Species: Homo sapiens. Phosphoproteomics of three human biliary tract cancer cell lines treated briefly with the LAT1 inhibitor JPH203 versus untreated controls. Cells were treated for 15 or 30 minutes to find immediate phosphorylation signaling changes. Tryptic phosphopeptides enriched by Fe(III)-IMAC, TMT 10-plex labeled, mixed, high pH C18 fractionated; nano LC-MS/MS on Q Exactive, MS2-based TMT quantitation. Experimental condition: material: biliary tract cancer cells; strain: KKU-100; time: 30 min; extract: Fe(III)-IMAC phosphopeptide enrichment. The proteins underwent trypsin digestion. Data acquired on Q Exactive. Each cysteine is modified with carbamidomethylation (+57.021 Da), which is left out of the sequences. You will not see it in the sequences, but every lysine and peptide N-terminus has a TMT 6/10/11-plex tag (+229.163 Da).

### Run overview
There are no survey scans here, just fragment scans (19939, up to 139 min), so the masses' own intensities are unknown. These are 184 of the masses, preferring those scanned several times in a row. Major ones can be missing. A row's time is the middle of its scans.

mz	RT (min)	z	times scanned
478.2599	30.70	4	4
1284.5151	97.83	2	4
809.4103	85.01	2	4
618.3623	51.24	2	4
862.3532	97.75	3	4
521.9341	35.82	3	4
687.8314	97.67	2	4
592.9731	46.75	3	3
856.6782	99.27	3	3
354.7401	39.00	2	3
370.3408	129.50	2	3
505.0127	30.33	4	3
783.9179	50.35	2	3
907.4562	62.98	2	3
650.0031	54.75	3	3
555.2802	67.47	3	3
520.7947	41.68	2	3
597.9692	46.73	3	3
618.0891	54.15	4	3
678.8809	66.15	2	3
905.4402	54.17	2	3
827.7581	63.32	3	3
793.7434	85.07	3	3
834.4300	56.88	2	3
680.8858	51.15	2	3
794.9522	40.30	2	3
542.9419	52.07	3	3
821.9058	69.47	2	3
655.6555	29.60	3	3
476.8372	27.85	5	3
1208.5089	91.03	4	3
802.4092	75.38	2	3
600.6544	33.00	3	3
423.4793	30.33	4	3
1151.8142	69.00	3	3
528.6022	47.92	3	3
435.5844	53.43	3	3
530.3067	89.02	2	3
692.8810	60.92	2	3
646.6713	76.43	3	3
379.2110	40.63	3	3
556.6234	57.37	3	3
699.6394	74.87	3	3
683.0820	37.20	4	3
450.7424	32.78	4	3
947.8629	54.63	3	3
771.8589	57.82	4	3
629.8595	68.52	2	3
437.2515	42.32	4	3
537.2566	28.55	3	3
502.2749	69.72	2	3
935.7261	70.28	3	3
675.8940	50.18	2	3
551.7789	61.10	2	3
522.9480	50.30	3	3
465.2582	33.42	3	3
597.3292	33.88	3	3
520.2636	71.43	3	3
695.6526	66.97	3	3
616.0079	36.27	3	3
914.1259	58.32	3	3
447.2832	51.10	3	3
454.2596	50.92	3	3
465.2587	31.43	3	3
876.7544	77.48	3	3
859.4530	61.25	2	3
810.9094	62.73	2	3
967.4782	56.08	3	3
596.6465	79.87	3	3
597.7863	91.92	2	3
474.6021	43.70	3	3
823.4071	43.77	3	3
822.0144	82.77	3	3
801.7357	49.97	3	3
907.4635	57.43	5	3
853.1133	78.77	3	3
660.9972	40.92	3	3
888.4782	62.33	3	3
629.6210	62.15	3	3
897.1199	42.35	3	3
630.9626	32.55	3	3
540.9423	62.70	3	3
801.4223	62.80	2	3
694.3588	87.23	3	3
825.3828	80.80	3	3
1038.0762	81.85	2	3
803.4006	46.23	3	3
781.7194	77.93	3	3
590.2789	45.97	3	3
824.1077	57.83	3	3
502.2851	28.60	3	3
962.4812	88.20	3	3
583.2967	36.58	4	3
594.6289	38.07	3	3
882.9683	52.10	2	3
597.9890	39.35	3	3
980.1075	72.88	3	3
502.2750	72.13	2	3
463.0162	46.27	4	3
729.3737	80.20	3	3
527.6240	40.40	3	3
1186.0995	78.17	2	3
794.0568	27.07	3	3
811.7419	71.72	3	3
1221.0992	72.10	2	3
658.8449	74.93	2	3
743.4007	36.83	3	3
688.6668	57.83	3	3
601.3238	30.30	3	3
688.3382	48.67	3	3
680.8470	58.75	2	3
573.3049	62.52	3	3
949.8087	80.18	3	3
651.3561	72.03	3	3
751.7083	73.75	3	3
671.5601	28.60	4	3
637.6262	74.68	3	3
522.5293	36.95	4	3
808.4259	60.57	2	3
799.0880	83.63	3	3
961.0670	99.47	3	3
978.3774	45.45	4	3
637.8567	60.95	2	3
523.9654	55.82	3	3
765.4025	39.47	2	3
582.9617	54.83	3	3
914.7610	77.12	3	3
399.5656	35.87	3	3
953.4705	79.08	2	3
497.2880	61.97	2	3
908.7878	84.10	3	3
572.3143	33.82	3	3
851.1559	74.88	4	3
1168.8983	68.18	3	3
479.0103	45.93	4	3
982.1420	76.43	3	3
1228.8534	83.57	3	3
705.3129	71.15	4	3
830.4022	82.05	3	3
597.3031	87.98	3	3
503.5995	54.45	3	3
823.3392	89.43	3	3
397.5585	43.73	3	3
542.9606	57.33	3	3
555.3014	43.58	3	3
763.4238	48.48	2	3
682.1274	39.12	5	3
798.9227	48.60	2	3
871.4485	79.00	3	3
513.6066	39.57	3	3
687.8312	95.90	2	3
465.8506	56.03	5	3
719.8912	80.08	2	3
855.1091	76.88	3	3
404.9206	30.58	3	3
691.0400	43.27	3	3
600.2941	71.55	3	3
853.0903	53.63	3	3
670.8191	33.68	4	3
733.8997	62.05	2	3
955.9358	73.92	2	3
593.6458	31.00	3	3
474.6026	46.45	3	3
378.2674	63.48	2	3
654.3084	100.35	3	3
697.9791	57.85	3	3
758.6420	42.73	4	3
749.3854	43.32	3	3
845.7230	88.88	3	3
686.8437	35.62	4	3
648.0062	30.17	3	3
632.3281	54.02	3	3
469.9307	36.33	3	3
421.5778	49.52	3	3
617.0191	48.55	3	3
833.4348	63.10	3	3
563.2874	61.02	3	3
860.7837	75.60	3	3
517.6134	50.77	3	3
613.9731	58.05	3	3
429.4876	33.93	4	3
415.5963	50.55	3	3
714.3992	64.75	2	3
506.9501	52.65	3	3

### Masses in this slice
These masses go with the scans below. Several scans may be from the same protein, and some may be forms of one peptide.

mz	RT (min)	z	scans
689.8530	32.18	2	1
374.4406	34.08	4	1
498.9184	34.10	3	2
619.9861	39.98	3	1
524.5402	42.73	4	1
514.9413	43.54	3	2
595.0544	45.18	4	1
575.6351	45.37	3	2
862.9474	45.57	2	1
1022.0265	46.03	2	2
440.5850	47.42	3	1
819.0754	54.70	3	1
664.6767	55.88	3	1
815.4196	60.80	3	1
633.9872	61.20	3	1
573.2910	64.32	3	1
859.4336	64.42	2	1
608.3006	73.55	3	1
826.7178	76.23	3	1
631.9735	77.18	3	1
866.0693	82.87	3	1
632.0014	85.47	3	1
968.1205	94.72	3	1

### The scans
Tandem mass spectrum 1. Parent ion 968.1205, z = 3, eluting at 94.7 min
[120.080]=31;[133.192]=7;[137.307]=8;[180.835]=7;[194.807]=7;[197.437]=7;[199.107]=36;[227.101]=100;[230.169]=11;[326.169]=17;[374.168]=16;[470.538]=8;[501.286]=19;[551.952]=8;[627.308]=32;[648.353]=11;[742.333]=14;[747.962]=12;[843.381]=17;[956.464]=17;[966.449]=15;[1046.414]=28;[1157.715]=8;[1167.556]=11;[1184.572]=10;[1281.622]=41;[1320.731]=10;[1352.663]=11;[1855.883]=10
Ions assigned: 120.080 is immonium F, 199.107 is internal TP, 227.101 is internal PE, 230.169 is intact tag, 326.169 is internal PEV, 374.168 is internal PEF, 501.286 is b3-H3PO4, 627.308 is y5, 648.353 is b4-H3PO4, 742.333 is y6, 843.381 is y7, 956.464 is y8, 966.449 is b7-H3PO4, 1046.414 is b7-H2O, 1167.556 is y10-NH3, 1184.572 is y10, 1281.622 is y11, 1352.663 is y12
Proposed peptide: TS(+79.97)TFCGTPEFLAPEVLTDTSYTR
Confidence: speculative, 35%
Runners-up: TST(+79.97)FCGTPEFLAPEVLTDTSYTR (speculative, 30%); T(+79.97)STFCGTPEFLAPEVLTDTSYTR (speculative, 20%)
The peaks do not settle the modification site.

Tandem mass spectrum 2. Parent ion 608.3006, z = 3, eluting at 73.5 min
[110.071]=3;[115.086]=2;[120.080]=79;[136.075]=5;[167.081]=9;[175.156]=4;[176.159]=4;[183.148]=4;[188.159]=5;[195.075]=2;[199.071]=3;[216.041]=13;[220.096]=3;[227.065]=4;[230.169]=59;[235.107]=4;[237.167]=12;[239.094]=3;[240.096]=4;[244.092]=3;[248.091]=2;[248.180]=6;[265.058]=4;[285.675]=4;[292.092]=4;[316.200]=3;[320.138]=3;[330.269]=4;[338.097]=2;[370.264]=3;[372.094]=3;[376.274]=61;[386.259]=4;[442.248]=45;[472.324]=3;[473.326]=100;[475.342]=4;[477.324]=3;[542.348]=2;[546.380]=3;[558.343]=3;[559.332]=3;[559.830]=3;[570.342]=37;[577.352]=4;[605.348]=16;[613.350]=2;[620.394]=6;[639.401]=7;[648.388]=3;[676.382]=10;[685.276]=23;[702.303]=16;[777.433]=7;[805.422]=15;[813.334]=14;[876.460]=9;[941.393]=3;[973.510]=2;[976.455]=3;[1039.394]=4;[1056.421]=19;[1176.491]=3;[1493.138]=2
Ions assigned: 120.080 is immonium F, 136.075 is immonium Y, 216.041 is immonium Y(ph), 230.169 is intact tag, 237.167 is y2++, 244.092 is internal QD, 372.094 is internal Y(+79.97)Q, 376.274 is y1, 442.248 is b2, 473.326 is y2, 620.394 is y3, 685.276 is b3, 813.334 is b4, 941.393 is b5, 1039.394 is b6-NH3, 1056.421 is b6
Proposed peptide: PDY(+79.97)QQDFFPK
Confidence: firm, 99%
Runners-up: none close

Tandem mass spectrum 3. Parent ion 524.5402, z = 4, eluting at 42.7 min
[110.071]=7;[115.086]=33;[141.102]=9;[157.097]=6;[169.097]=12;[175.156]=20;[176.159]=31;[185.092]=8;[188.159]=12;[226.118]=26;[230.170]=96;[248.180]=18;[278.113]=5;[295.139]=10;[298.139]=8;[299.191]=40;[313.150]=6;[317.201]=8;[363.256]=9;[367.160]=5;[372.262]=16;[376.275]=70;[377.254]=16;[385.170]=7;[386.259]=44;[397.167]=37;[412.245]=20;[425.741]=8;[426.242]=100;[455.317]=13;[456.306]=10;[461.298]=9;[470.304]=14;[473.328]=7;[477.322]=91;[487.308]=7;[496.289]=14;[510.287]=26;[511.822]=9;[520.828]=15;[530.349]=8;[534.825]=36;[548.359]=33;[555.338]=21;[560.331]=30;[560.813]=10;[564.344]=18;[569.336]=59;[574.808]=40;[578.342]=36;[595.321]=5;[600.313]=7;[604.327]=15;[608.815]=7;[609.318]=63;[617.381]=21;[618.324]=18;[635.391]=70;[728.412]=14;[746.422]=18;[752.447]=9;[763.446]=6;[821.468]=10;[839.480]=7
Ions assigned: 141.102 is internal PA-CO, 157.097 is internal SP-CO, 169.097 is internal PA, 185.092 is internal SP, 226.118 is internal PQ, 230.170 is intact tag, 295.139 is internal SPQ-H2O, 298.139 is internal PAE, 313.150 is internal SPQ, 376.275 is y1, 377.254 is b3-H3PO4++, 385.170 is internal PAES, 397.167 is b1, 426.242 is b3++, 455.317 is internal PK, 461.298 is b5-H3PO4++, 477.322 is y2, 510.287 is b5++, 530.349 is y3-H2O, 548.359 is y3, 569.336 is b7-H3PO4++, 574.808 is b6++, 609.318 is b7-H2O++, 617.381 is y4-H2O, 618.324 is b7++, 635.391 is y4, 746.422 is y5-NH3, 752.447 is internal PKPAE, 763.446 is y5, 839.480 is internal PKPAES
Proposed peptide: S(+79.97)PKPAESPQSATK
Confidence: firm, 98%
Runners-up: none close

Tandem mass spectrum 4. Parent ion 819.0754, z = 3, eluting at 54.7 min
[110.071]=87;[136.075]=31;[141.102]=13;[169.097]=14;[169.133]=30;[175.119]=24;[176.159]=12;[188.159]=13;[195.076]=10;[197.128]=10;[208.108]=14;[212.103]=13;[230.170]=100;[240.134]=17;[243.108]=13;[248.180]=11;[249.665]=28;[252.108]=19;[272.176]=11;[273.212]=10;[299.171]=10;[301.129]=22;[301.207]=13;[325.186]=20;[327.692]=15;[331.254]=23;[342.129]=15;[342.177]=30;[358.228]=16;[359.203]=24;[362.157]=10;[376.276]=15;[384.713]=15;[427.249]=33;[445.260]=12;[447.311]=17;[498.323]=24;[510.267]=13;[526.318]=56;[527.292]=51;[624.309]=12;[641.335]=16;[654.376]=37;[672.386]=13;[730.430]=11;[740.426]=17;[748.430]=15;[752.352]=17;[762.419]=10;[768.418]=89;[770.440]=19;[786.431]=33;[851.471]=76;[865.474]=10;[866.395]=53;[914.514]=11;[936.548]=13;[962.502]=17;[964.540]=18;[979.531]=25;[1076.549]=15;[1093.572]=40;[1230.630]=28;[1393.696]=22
Ions assigned: 110.071 is immonium H, 136.075 is immonium Y, 141.102 is internal PA-CO, 169.097 is internal PA, 169.133 is internal PV-CO, 175.119 is y1, 197.128 is internal PV, 212.103 is internal NP, 230.170 is intact tag, 243.108 is internal QN, 252.108 is internal HN, 273.212 is a1, 301.129 is internal YH, 301.207 is b1, 325.186 is internal PLN, 342.177 is y3-NH3, 358.228 is b2, 359.203 is y3, 427.249 is b3-H3PO4, 510.267 is y5-NH3, 526.318 is b4-H3PO4, 527.292 is y5, 624.309 is y6-NH3, 641.335 is y6, 654.376 is b5-H3PO4, 752.352 is b5, 768.418 is b6-H3PO4, 851.471 is y8, 865.474 is b7-H3PO4, 866.395 is b6, 962.502 is y9-NH3, 964.540 is b8-H3PO4, 979.531 is y9, 1076.549 is y10-NH3, 1093.572 is y10, 1230.630 is y11, 1393.696 is y12
Proposed peptide: AGS(+79.97)VQNPVYHNQPLNPAPSR
Confidence: firm, 99%
Runners-up: none close

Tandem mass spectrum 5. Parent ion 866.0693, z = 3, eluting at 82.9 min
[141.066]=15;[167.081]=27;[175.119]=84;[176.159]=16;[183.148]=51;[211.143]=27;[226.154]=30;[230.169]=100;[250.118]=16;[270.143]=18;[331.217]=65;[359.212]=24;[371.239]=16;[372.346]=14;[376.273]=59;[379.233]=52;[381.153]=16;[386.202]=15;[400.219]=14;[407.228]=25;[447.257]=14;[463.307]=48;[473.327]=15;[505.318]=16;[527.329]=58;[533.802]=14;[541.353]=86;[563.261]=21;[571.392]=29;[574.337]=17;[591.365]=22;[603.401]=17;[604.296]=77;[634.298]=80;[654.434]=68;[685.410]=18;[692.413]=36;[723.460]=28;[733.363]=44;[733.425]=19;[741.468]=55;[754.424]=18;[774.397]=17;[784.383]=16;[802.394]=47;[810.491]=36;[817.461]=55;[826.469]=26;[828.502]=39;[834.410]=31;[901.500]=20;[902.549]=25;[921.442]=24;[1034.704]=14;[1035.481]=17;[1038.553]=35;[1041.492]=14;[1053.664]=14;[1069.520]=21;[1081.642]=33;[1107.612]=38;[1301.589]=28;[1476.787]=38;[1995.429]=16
Ions assigned: 175.119 is y1, 230.169 is intact tag, 331.217 is b1, 386.202 is y3-NH3, 541.353 is b3, 563.261 is y4, 634.298 is y5, 654.434 is b4, 723.460 is b5-H2O, 733.363 is y6, 741.468 is b5, 810.491 is b6-H2O, 828.502 is b6, 834.410 is y7, 921.442 is y8, 1035.481 is y9, 1081.642 is b9-H3PO4
Proposed peptide: TPLLSSLS(+79.97)ATS(+79.97)NNSTVACIDR
Confidence: tentative, 55%
Runners-up: TPLLSSLS(+79.97)AT(+79.97)SNNSTVACIDR (speculative, 35%)
The peaks do not settle the modification site.

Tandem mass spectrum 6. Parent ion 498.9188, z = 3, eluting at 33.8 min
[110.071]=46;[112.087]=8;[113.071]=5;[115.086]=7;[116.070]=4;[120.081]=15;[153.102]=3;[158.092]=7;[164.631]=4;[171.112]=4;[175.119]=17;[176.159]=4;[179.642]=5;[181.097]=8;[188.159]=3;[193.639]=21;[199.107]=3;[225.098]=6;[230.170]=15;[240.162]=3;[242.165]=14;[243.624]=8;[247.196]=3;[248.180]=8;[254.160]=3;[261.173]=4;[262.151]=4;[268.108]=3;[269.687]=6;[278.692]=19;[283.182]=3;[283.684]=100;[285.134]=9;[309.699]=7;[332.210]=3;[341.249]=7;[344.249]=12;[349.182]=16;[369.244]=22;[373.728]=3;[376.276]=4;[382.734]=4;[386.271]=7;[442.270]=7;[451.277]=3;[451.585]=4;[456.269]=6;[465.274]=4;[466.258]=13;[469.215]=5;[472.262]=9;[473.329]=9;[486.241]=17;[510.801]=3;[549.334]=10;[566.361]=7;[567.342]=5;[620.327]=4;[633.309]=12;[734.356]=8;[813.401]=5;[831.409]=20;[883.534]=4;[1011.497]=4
Ions assigned: 110.071 is immonium H, 112.087 is immonium R-NH3, 120.081 is immonium F, 158.092 is y1-NH3, 171.112 is internal PT-CO, 175.119 is y1, 181.097 is internal PT-H2O, 193.639 is b1++, 199.107 is internal PT, 225.098 is internal HS, 230.170 is intact tag, 242.165 is b2++, 243.624 is y4++, 262.151 is y2, 283.684 is b3-H3PO4++, 285.134 is internal FH, 332.210 is b4-H3PO4++, 349.182 is y3, 382.734 is b5-H3PO4++, 386.271 is b1, 456.269 is b6-H3PO4++, 466.258 is precursor-H3PO4+++, 469.215 is y4-NH3, 486.241 is y4, 566.361 is b3-H3PO4, 633.309 is y5, 734.356 is y6, 813.401 is y7-H2O, 831.409 is y7, 1011.497 is y9-H3PO4
Proposed peptide: RPT(+79.97)PTFHSSR
Confidence: firm, 99%
Runners-up: none close

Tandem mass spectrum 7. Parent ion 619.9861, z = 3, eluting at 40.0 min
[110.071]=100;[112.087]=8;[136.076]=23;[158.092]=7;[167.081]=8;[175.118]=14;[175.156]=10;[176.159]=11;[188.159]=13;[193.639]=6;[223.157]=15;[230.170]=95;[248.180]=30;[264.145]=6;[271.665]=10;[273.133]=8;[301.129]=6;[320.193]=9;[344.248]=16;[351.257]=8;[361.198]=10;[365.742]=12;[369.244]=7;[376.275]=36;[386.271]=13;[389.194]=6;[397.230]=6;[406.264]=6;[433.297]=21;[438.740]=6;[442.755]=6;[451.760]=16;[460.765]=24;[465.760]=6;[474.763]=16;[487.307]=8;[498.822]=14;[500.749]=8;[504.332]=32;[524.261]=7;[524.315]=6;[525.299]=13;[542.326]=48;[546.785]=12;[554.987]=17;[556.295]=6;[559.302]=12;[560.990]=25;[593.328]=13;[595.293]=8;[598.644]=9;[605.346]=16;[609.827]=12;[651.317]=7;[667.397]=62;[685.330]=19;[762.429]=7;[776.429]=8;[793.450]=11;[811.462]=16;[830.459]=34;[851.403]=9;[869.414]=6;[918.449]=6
Ions assigned: 110.071 is immonium H, 112.087 is immonium R-NH3, 136.076 is immonium Y, 193.639 is b1++, 230.170 is intact tag, 271.665 is b3-H3PO4++, 320.193 is b4-H3PO4++, 376.275 is y1, 386.271 is b1, 389.194 is internal PPGH, 397.230 is b6-H3PO4++, 465.760 is b7-H3PO4++, 487.307 is y2-NH3, 504.332 is y2, 542.326 is b3-H3PO4, 609.827 is y8++, 667.397 is y3, 793.450 is b6-H3PO4, 830.459 is y4
Proposed peptide: RSS(+79.97)PPGHYYQK
Confidence: good, 90%
Runners-up: RS(+79.97)SPPGHYYQK (speculative, 5%)
The peaks do not settle the modification site.

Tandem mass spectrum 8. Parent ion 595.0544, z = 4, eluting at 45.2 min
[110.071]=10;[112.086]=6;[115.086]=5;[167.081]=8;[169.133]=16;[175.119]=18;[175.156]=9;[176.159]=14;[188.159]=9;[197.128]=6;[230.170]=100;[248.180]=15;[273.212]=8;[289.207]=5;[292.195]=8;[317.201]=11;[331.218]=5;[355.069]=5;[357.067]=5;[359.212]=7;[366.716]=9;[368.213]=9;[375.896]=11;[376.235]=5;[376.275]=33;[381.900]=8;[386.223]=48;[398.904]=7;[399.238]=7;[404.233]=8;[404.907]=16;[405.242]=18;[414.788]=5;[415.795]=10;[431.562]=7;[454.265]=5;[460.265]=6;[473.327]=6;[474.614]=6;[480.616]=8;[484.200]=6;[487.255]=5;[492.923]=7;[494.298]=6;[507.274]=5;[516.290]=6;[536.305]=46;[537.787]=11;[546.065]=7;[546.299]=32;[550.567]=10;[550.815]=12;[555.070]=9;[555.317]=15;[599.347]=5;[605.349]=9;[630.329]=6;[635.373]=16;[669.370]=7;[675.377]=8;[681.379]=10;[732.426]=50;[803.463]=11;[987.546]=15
Ions assigned: 112.086 is immonium R-NH3, 230.170 is intact tag, 289.207 is a1, 317.201 is b1, 366.716 is y4++, 376.235 is a2, 376.275 is y1, 381.900 is b6+++, 386.223 is b2-H2O, 404.233 is b2, 494.298 is b5++, 536.305 is y2, 630.329 is b4, 635.373 is y3, 732.426 is y4, 803.463 is y5
Proposed peptide: SSPEKRS(+79.97)PS(+79.97)APVCK
Confidence: tentative, 45%
Runners-up: SS(+79.97)PEKRS(+79.97)PSAPVCK (tentative, 45%)
The peaks do not settle the modification site.

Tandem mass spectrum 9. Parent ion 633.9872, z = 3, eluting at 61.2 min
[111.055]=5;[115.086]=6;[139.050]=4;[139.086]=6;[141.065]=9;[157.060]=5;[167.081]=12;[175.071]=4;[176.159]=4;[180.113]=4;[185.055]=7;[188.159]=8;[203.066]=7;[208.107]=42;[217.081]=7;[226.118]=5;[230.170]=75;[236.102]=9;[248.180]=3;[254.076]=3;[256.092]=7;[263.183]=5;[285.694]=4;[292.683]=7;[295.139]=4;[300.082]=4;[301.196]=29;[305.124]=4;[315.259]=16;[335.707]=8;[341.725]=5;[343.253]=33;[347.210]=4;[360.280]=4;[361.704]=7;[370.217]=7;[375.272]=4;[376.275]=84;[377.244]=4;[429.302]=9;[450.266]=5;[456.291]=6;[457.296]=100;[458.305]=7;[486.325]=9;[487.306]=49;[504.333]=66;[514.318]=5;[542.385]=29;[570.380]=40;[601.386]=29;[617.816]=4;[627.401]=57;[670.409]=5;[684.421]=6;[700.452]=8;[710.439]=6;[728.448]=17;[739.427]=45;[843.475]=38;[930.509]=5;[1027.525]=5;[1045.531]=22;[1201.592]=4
Ions assigned: 175.071 is internal DS-CO, 185.055 is internal DS-H2O, 203.066 is internal DS, 217.081 is internal TD, 226.118 is internal PQ, 230.170 is intact tag, 292.683 is y3-NH3++, 301.196 is y3++, 315.259 is a1, 335.707 is y4-H3PO4++, 343.253 is b1, 376.275 is y1, 429.302 is a2, 457.296 is b2, 486.325 is y2-H2O, 487.306 is y2-NH3, 504.333 is y2, 542.385 is a3, 570.380 is b3, 601.386 is y3, 627.401 is b4, 670.409 is y4-H3PO4, 700.452 is a5, 710.439 is b5-H2O, 728.448 is b5, 843.475 is b6, 930.509 is b7, 1027.525 is b8-H2O, 1045.531 is b8, 1201.592 is b10-H3PO4
Proposed peptide: LNLGTDSDSS(+79.97)PQK
Confidence: good, 95%
Runners-up: none close

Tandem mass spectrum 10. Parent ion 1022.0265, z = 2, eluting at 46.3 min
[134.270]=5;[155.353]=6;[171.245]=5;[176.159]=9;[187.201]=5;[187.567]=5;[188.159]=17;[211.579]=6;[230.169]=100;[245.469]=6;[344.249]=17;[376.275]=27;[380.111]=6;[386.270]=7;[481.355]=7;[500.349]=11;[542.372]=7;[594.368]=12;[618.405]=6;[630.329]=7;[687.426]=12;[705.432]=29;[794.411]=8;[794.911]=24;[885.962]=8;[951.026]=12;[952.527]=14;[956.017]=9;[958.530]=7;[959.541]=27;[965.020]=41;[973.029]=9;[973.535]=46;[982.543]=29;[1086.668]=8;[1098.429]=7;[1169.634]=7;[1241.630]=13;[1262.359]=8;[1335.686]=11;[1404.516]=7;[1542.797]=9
Ions assigned: 230.169 is intact tag, 376.275 is y1, 386.270 is b1, 542.372 is b2, 618.405 is y3, 687.426 is y4-H2O, 705.432 is y4, 973.029 is precursor-H3PO4++
Proposed peptide: RRSPGLCS(+79.97)DSLEK
Confidence: speculative, 35%
Runners-up: RRS(+79.97)PGLCSDSLEK (speculative, 30%); RRSPGLCSDS(+79.97)LEK (speculative, 25%)
The peaks do not settle the modification site.

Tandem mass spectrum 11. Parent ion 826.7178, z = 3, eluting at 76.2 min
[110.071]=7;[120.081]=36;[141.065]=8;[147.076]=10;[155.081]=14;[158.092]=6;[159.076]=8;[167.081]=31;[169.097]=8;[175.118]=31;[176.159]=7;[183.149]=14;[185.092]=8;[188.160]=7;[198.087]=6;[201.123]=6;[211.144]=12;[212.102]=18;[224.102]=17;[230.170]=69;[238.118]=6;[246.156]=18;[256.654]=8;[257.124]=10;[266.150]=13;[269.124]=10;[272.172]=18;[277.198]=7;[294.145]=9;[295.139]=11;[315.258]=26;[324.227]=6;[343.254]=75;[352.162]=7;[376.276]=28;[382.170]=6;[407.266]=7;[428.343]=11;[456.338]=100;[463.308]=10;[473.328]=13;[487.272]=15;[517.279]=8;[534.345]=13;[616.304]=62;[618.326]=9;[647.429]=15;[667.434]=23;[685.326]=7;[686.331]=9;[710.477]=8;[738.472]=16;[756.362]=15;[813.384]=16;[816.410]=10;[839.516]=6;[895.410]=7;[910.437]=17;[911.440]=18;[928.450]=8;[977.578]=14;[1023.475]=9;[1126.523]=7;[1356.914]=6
Ions assigned: 120.081 is immonium F, 141.065 is internal TG-H2O, 155.081 is internal PG, 158.092 is y1-NH3, 159.076 is internal TG, 175.118 is y1, 183.149 is internal IP-CO, 211.144 is internal IP, 212.102 is internal PN, 230.170 is intact tag, 246.156 is y2, 315.258 is a1, 343.254 is b1, 428.343 is a2, 456.338 is b2, 616.304 is y6, 667.434 is b4, 685.326 is y7-H3PO4, 686.331 is y7-H3PO4 13C, 710.477 is a5, 738.472 is b5, 756.362 is y8-H3PO4, 813.384 is y9-H3PO4, 839.516 is b6, 910.437 is y10-H3PO4, 911.440 is y10-H3PO4 13C
Proposed peptide: LIPNATGTGTFS(+79.97)PGAS(+79.97)PGSEAR at M+1
Confidence: tentative, 50%
Runners-up: LIPNATGT(+79.97)GTFSPGAS(+79.97)PGSEAR at M+1 (speculative, 25%); LIPNATGTGT(+79.97)FSPGAS(+79.97)PGSEAR at M+1 (speculative, 15%)
The peaks do not settle the modification site.

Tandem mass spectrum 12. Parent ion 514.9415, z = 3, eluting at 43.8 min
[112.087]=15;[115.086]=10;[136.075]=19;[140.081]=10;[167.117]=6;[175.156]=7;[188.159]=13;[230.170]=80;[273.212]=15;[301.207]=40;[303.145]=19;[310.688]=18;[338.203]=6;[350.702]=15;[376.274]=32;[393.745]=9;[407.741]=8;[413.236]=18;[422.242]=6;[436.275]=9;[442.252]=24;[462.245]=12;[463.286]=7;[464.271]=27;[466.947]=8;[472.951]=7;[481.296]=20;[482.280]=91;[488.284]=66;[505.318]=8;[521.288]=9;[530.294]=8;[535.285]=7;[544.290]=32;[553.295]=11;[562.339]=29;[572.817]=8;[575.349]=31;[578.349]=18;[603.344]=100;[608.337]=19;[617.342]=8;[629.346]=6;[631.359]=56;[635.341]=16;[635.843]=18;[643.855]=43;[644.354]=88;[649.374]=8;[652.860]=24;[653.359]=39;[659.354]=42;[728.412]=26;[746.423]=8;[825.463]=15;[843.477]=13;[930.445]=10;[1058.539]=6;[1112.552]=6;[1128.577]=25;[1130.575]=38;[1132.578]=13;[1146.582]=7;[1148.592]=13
Ions assigned: 112.087 is immonium R-NH3, 136.075 is immonium Y, 230.170 is intact tag, 273.212 is a1, 301.207 is b1, 310.688 is b3++, 350.702 is b4-NH3++, 376.274 is y1, 407.741 is b5++, 413.236 is y6-H3PO4++, 436.275 is a2, 442.252 is b6-H3PO4++, 464.271 is b2, 482.280 is precursor-H3PO4+++, 505.318 is y2, 535.285 is b8-H3PO4++, 562.339 is y3, 572.817 is y8-H3PO4++, 603.344 is b3-NH3, 631.359 is y4-H3PO4, 728.412 is y5-H3PO4, 825.463 is y6-H3PO4
Proposed peptide: AYRPPS(+79.97)GEK
Confidence: firm, 99%
Runners-up: none close

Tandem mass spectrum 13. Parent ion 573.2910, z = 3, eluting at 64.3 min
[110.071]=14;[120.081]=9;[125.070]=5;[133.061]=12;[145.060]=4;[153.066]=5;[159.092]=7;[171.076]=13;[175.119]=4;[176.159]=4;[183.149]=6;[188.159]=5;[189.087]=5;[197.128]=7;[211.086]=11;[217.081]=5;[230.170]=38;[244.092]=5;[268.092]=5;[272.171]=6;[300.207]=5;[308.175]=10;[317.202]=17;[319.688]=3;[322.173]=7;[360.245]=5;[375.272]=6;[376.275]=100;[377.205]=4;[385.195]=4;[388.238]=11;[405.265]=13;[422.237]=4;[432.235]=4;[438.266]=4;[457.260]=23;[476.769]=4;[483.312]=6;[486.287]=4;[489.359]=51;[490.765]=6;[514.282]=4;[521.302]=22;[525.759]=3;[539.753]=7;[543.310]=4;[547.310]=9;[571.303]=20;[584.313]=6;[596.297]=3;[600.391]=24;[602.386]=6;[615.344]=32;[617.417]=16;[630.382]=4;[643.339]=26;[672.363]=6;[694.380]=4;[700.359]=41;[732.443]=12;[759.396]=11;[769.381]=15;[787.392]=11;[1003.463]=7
Ions assigned: 145.060 is internal GS, 159.092 is immonium W, 171.076 is internal ST-H2O, 189.087 is internal ST, 217.081 is internal TD, 230.170 is intact tag, 244.092 is internal DQ, 317.202 is b1, 360.245 is a2, 376.275 is y1, 388.238 is b2, 457.260 is b3-H3PO4, 489.359 is y2, 600.391 is y3-NH3, 617.417 is y3, 643.339 is b4-H3PO4, 700.359 is b5-H3PO4, 732.443 is y4, 787.392 is b6-H3PO4, 1003.463 is b8-H3PO4
Proposed peptide: SAS(+79.97)WGSTDQLK
Confidence: firm, 99%
Runners-up: none close

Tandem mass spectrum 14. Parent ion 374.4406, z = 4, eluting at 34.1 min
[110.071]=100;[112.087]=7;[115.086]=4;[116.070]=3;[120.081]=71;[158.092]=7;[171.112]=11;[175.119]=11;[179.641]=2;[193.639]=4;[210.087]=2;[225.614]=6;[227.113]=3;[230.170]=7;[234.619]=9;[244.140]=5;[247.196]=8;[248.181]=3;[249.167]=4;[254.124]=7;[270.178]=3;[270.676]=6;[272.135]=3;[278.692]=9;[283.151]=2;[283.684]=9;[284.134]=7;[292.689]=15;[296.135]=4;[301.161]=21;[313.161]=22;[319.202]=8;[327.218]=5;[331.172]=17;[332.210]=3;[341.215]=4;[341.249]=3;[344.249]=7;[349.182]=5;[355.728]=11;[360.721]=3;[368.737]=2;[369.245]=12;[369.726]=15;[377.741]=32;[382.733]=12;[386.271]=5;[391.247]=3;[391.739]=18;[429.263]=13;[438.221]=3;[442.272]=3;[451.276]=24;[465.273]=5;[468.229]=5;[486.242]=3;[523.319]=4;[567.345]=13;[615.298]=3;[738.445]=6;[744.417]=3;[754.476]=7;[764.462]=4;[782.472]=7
Same neutral mass as scan 6, at another charge and at about the same time. A modification may sit on another residue here, which would move the fragments between the two sites. The peaks in common include that scan's b1, b1++ and y1.
Ions assigned: 110.071 is immonium H, 112.087 is immonium R-NH3, 120.081 is immonium F, 158.092 is y1-NH3, 175.119 is y1, 193.639 is b1++, 230.170 is intact tag, 234.619 is y4-H3PO4++, 244.140 is y2-H3PO4, 283.684 is b3-H2O++, 292.689 is b3++, 331.172 is y3-H3PO4, 332.210 is b4-H2O++, 341.215 is b4++, 382.733 is b5-H2O++, 386.271 is b1, 391.739 is b5++, 465.273 is b6++, 468.229 is y4-H3PO4, 567.345 is b3-NH3, 615.298 is y5-H3PO4, 754.476 is a5, 764.462 is b5-H2O, 782.472 is b5
Proposed peptide: RPTPTFHSS(+79.97)R
Confidence: good, 85%
Runners-up: RPTPTFHS(+79.97)SR (speculative, 10%)
The peaks do not settle the modification site.

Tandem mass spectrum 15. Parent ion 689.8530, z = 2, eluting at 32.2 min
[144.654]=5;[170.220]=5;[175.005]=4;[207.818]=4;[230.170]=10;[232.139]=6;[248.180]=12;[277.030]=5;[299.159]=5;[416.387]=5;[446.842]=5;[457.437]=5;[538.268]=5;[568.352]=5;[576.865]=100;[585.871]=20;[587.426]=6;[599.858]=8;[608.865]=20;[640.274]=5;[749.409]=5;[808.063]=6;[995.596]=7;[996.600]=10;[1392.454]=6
Ions assigned: 230.170 is intact tag, 232.139 is y2, 587.426 is b1
Proposed peptide: KM(+15.99)S(+79.97)VM(+15.99)GR
Confidence: good, 90%
Runners-up: none close

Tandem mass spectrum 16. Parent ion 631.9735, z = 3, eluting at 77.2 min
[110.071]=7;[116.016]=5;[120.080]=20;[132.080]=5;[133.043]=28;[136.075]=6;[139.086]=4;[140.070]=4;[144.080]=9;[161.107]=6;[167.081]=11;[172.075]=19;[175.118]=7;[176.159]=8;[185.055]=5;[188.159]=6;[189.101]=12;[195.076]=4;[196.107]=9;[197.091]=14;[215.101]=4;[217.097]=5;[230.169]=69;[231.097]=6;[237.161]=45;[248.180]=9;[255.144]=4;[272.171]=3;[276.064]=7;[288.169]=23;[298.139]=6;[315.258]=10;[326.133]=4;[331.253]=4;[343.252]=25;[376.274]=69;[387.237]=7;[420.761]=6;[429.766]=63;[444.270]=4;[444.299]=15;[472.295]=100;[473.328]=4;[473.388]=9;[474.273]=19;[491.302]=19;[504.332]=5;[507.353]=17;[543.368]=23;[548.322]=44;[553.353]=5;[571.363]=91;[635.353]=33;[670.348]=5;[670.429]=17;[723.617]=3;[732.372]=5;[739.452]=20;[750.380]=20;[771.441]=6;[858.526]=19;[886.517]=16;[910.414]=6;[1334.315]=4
Ions assigned: 120.080 is immonium F, 133.043 is immonium C(cam), 230.169 is intact tag, 276.064 is internal CD, 315.258 is a1, 343.252 is b1, 376.274 is y1, 444.299 is a2, 472.295 is b2, 474.273 is y2-NH3, 491.302 is y2, 543.368 is a3, 548.322 is y3, 553.353 is b3-H2O, 571.363 is b3, 635.353 is y4, 670.429 is b4, 732.372 is y5-H2O, 739.452 is b5-H3PO4, 750.380 is y5, 886.517 is b6-H3PO4, 910.414 is y6
Proposed peptide: LEVVS(+79.97)FCDSGDK
Confidence: firm, 99%
Runners-up: none close

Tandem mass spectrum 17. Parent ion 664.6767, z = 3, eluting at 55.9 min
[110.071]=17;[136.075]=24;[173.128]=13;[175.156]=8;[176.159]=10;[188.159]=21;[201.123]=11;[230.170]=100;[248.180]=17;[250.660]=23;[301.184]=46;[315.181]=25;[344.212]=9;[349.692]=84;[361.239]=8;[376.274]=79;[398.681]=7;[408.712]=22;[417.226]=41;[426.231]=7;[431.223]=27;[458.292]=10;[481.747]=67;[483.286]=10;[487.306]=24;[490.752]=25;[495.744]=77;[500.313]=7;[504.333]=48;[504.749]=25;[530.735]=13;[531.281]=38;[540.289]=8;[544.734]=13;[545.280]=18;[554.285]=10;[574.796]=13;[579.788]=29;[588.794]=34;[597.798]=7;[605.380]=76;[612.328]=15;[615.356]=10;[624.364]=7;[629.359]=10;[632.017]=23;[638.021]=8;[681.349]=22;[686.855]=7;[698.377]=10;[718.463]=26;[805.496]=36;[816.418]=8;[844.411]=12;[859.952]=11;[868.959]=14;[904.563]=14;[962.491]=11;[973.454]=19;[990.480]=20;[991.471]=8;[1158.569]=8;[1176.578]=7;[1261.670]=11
Ions assigned: 136.075 is immonium Y, 173.128 is internal SL-CO, 201.123 is internal SL, 230.170 is intact tag, 250.660 is b2++, 315.181 is b3++, 344.212 is b1, 349.692 is b4-H3PO4++, 376.274 is y1, 398.681 is b4++, 431.223 is b5-H3PO4++, 483.286 is b2-NH3, 487.306 is y2-NH3, 495.744 is b6-H3PO4++, 500.313 is b2, 504.333 is y2, 544.734 is b6++, 545.280 is b7-H3PO4++, 588.794 is b8-H3PO4++, 605.380 is y3, 612.328 is b3-NH3, 629.359 is b3, 632.017 is precursor-H3PO4+++, 698.377 is b4-H3PO4, 718.463 is y4, 805.496 is y5, 904.563 is y6, 990.480 is b6-H3PO4, 1176.578 is b8-H3PO4
Proposed peptide: NRES(+79.97)YEVSLTQK
Confidence: firm, 99%
Runners-up: none close

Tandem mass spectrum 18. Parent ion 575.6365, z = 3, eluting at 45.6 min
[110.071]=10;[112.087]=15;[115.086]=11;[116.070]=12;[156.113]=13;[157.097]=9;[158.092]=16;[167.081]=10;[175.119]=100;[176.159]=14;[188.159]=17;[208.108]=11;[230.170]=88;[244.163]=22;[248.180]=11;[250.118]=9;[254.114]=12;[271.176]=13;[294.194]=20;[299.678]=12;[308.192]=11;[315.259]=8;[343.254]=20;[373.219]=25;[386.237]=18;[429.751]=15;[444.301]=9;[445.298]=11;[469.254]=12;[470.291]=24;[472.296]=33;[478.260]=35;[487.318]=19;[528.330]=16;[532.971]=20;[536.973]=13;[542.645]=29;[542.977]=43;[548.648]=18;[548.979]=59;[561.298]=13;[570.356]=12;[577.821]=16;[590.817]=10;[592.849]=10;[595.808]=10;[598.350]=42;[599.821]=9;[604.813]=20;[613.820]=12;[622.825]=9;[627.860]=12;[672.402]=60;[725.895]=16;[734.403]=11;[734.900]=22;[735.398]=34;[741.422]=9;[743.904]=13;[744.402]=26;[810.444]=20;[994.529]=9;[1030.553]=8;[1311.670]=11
Ions assigned: 112.087 is immonium R-NH3, 158.092 is y1-NH3, 175.119 is y1, 230.170 is intact tag, 244.163 is b2++, 271.176 is y2-NH3, 299.678 is b3-NH3++, 308.192 is b3++, 469.254 is internal RQPS, 470.291 is b2-NH3, 478.260 is b7-H3PO4++, 487.318 is b2, 542.977 is precursor-H3PO4+++, 598.350 is b3-NH3, 613.820 is b10-H3PO4++, 672.402 is y6, 741.422 is y7-H3PO4
Proposed peptide: TRQPSSS(+79.97)PSSIIR
Confidence: good, 90%
Runners-up: TRQPSS(+79.97)SPSSIIR (speculative, 5%)
The peaks do not settle the modification site.

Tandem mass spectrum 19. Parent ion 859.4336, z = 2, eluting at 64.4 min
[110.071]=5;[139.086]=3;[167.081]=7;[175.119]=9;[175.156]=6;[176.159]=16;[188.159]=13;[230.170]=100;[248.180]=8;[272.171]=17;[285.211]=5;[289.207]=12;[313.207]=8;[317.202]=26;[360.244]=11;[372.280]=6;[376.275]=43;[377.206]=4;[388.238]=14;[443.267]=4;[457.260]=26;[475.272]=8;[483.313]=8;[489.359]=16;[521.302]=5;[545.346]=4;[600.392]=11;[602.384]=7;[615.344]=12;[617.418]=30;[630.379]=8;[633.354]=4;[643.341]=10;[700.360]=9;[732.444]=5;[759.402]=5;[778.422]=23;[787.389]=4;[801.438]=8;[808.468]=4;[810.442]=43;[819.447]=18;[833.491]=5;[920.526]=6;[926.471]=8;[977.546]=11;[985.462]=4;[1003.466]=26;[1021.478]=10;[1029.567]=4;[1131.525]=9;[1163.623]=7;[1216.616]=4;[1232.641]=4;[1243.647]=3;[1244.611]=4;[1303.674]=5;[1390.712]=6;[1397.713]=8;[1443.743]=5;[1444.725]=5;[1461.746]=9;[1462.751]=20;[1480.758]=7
Same neutral mass as scan 13, in a different charge state and at about the same time. Shared peaks include scan 13's b1, b2, y1, y2, y3 and y4.
Ions assigned: 230.170 is intact tag, 289.207 is a1, 317.202 is b1, 360.244 is a2, 376.275 is y1, 388.238 is b2, 457.260 is b3-H3PO4, 489.359 is y2, 600.392 is y3-NH3, 617.418 is y3, 643.341 is b4-H3PO4, 700.360 is b5-H3PO4, 732.444 is y4, 787.389 is b6-H3PO4, 810.442 is precursor-H3PO4++, 833.491 is y5, 920.526 is y6, 977.546 is y7, 1003.466 is b8-H3PO4, 1131.525 is b9-H3PO4, 1163.623 is y8, 1232.641 is y9-H3PO4, 1244.611 is b10-H3PO4, 1303.674 is y10-H3PO4
Proposed peptide: SAS(+79.97)WGSTDQLK
Confidence: firm, 99%
Runners-up: none close

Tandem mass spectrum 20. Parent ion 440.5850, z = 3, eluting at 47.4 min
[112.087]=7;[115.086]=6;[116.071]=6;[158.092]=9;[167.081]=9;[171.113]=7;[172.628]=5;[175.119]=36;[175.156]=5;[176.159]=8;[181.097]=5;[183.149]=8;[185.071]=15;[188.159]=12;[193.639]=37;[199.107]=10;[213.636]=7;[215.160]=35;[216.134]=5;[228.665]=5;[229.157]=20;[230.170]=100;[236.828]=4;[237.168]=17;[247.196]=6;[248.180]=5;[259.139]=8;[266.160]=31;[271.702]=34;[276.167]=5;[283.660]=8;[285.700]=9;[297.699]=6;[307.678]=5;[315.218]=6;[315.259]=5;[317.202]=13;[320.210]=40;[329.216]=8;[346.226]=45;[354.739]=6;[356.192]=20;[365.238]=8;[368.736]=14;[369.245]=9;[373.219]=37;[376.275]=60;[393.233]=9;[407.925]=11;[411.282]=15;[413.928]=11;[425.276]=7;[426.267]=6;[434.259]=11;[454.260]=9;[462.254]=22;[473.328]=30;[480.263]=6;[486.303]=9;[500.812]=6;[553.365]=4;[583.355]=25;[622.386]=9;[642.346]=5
Ions assigned: 112.087 is immonium R-NH3, 158.092 is y1-NH3, 175.119 is y1, 193.639 is b1++, 229.157 is b2++, 230.170 is intact tag, 259.139 is y2-NH3, 276.167 is y2, 285.700 is b3++, 320.210 is b4-H3PO4++, 356.192 is y3-NH3, 368.736 is b5-H3PO4++, 373.219 is y3, 407.925 is precursor-H3PO4+++, 425.276 is b6-H3PO4++, 486.303 is y4, 553.365 is b3-NH3, 583.355 is y5
Proposed peptide: RALS(+79.97)PLPTR
Confidence: firm, 98%
Runners-up: none close

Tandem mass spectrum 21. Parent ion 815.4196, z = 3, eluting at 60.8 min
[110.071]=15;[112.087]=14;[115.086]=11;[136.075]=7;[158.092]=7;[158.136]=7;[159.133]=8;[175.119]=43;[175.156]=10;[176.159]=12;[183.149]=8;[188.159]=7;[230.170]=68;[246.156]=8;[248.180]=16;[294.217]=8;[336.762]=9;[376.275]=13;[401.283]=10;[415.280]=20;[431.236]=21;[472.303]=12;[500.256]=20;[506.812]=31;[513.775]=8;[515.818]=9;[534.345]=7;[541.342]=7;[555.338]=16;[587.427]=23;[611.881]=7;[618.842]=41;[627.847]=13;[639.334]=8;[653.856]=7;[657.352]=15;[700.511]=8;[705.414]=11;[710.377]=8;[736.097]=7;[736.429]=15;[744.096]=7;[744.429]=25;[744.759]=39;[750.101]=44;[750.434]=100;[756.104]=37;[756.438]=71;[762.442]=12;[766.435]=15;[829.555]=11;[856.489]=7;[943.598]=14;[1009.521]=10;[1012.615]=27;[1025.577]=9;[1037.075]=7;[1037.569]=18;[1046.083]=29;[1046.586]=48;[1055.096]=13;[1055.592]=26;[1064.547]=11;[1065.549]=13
Ions assigned: 112.087 is immonium R-NH3, 158.092 is y1-NH3, 175.119 is y1, 230.170 is intact tag, 246.156 is y2, 294.217 is b1++, 415.280 is b3++, 431.236 is y4, 472.303 is b4++, 500.256 is y5-H3PO4, 506.812 is b5-H3PO4++, 513.775 is y10-H3PO4++, 555.338 is b6-H3PO4++, 587.427 is b1, 611.881 is b7-H3PO4++, 618.842 is y12-H3PO4++, 700.511 is b2, 829.555 is b3, 943.598 is b4, 1012.615 is b5-H3PO4
Proposed peptide: KLENS(+79.97)PLGEALRS(+79.97)GQAR
Confidence: firm, 99%
Runners-up: none close

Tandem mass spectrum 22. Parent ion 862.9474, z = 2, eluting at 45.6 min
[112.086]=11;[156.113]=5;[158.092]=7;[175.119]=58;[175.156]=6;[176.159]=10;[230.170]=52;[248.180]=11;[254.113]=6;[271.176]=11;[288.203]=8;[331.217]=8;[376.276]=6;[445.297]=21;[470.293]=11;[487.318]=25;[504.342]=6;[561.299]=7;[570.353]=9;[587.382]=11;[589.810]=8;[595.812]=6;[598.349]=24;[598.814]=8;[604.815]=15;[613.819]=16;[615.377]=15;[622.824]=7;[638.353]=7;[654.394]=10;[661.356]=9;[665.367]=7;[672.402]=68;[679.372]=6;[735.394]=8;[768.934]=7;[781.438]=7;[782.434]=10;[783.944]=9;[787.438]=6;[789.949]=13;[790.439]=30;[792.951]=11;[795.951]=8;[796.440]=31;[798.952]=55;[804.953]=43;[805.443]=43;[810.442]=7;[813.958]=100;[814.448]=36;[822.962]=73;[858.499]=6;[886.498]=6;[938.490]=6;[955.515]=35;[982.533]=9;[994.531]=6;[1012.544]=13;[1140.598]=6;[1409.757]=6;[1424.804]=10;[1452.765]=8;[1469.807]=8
The same neutral mass as scan 18, at another charge and at about the same time. The peaks in common include that scan's b2, y1 and y6.
Ions assigned: 112.086 is immonium R-NH3, 158.092 is y1-NH3, 175.119 is y1, 230.170 is intact tag, 271.176 is y2-NH3, 288.203 is y2, 331.217 is b1, 470.293 is b2-NH3, 487.318 is b2, 587.382 is a3, 598.349 is b3-NH3, 613.819 is b10-H3PO4++, 615.377 is b3, 654.394 is y6-H2O, 672.402 is y6, 782.434 is b5-NH3, 813.958 is precursor-H3PO4++, 858.499 is a6, 886.498 is b6, 955.515 is b7-H3PO4, 1012.544 is y10-H3PO4, 1140.598 is y11-H3PO4
Proposed peptide: TRQPSSS(+79.97)PSSIIR
Confidence: firm, 98%
Runners-up: none close

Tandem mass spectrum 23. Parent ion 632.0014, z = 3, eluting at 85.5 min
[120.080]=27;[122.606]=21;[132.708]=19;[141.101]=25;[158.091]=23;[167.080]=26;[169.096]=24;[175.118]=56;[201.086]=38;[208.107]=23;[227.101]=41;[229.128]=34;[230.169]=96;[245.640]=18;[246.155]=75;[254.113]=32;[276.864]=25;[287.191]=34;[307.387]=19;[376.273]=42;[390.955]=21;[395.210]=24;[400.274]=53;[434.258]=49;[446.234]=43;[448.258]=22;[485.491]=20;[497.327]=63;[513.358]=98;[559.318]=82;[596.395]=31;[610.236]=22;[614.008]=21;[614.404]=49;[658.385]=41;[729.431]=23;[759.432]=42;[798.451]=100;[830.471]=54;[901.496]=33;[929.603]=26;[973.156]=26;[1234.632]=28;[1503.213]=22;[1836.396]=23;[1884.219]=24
Ions assigned: 141.101 is internal PA-CO, 158.091 is y1-NH3, 169.096 is internal PA, 175.118 is y1, 201.086 is internal AE, 229.128 is y2-NH3, 230.169 is intact tag, 246.155 is y2, 287.191 is b1, 400.274 is b2, 446.234 is y4, 513.358 is b3, 559.318 is y5, 596.395 is b4-H2O, 614.404 is b4, 658.385 is y6, 729.431 is b5, 759.432 is y7, 798.451 is b6-H3PO4, 830.471 is y8
Proposed peptide: GLLTDS(+79.97)PAATVLAEAR
Confidence: firm, 99%
Runners-up: none close

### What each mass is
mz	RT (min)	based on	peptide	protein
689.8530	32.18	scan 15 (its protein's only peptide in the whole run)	KM(+15.99)S(+79.97)VM(+15.99)GR	POGZ (rests on one peptide)
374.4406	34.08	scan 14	RPTPTFHSS(+79.97)R (site uncertain)	MACF1
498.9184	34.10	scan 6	RPT(+79.97)PTFHSSR	MACF1
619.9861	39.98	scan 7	RSS(+79.97)PPGHYYQK (site uncertain)	OCIAD1
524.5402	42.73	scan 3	S(+79.97)PKPAESPQSATK	ZNF318
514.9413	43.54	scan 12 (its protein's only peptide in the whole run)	AYRPPS(+79.97)GEK	NKTR (rests on one peptide)
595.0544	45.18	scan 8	SSPEKRS(+79.97)PS(+79.97)APVCK (site uncertain)	FAM117B
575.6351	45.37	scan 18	TRQPSSS(+79.97)PSSIIR (site uncertain)	FAM117B
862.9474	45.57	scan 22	TRQPSSS(+79.97)PSSIIR	FAM117B
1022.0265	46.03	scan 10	RRSPGLCS(+79.97)DSLEK (site uncertain)	ZNF318
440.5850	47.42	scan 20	RALS(+79.97)PLPTR	PHLDB1
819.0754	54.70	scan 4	AGS(+79.97)VQNPVYHNQPLNPAPSR	EGFR
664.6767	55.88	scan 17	NRES(+79.97)YEVSLTQK	OCIAD1
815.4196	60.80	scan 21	KLENS(+79.97)PLGEALRS(+79.97)GQAR	OCIAD1
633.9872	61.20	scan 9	LNLGTDSDSS(+79.97)PQK	PKN1
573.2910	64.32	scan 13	SAS(+79.97)WGSTDQLK	FAM117B
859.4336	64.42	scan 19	SAS(+79.97)WGSTDQLK	FAM117B
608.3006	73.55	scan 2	PDY(+79.97)QQDFFPK	EGFR
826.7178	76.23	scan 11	LIPNATGTGTFS(+79.97)PGAS(+79.97)PGSEAR at M+1 (site uncertain)	PKN1
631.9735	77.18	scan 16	LEVVS(+79.97)FCDSGDK	ATAD2B
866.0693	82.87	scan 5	TPLLSSLS(+79.97)ATS(+79.97)NNSTVACIDR (site uncertain)	EGFR
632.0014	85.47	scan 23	GLLTDS(+79.97)PAATVLAEAR	PHLDB1
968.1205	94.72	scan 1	TS(+79.97)TFCGTPEFLAPEVLTDTSYTR (site uncertain)	PKN1

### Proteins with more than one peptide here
- Scans 1, 9 and 11: 3 peptides of Serine/threonine-protein kinase N1 (PKN1, Q16512). These scans cover residues 522-543, 553-565 and 772-794 of its 942 residues.
- Scans 2, 4 and 5: 3 peptides of Epidermal growth factor receptor (EGFR, P00533). These scans cover residues 1032-1052, 1102-1121 and 1170-1179 of its 1210 residues.
- Scans 3 and 10: 2 peptides of Zinc finger protein 318 (ZNF318, Q5VUA4). These scans cover residues 134-146 and 1037-1049 of its 2279 residues.
- Scans 7, 17 and 21: 3 peptides of OCIA domain-containing protein 1 (OCIAD1, Q9NX40). These scans cover residues 104-131 and 206-217 of its 245 residues.
- Scans 8, 13, 18, 19 and 22: 3 peptides of Protein FAM117B (FAM117B, Q6P1L5). These scans cover residues 186-199, 204-216 and 271-281 of its 589 residues.
- Scans 20 and 23: 2 peptides of Pleckstrin homology-like domain family B member 1 (PHLDB1, Q86UU1). These scans cover residues 329-344 and 467-475 of its 1377 residues.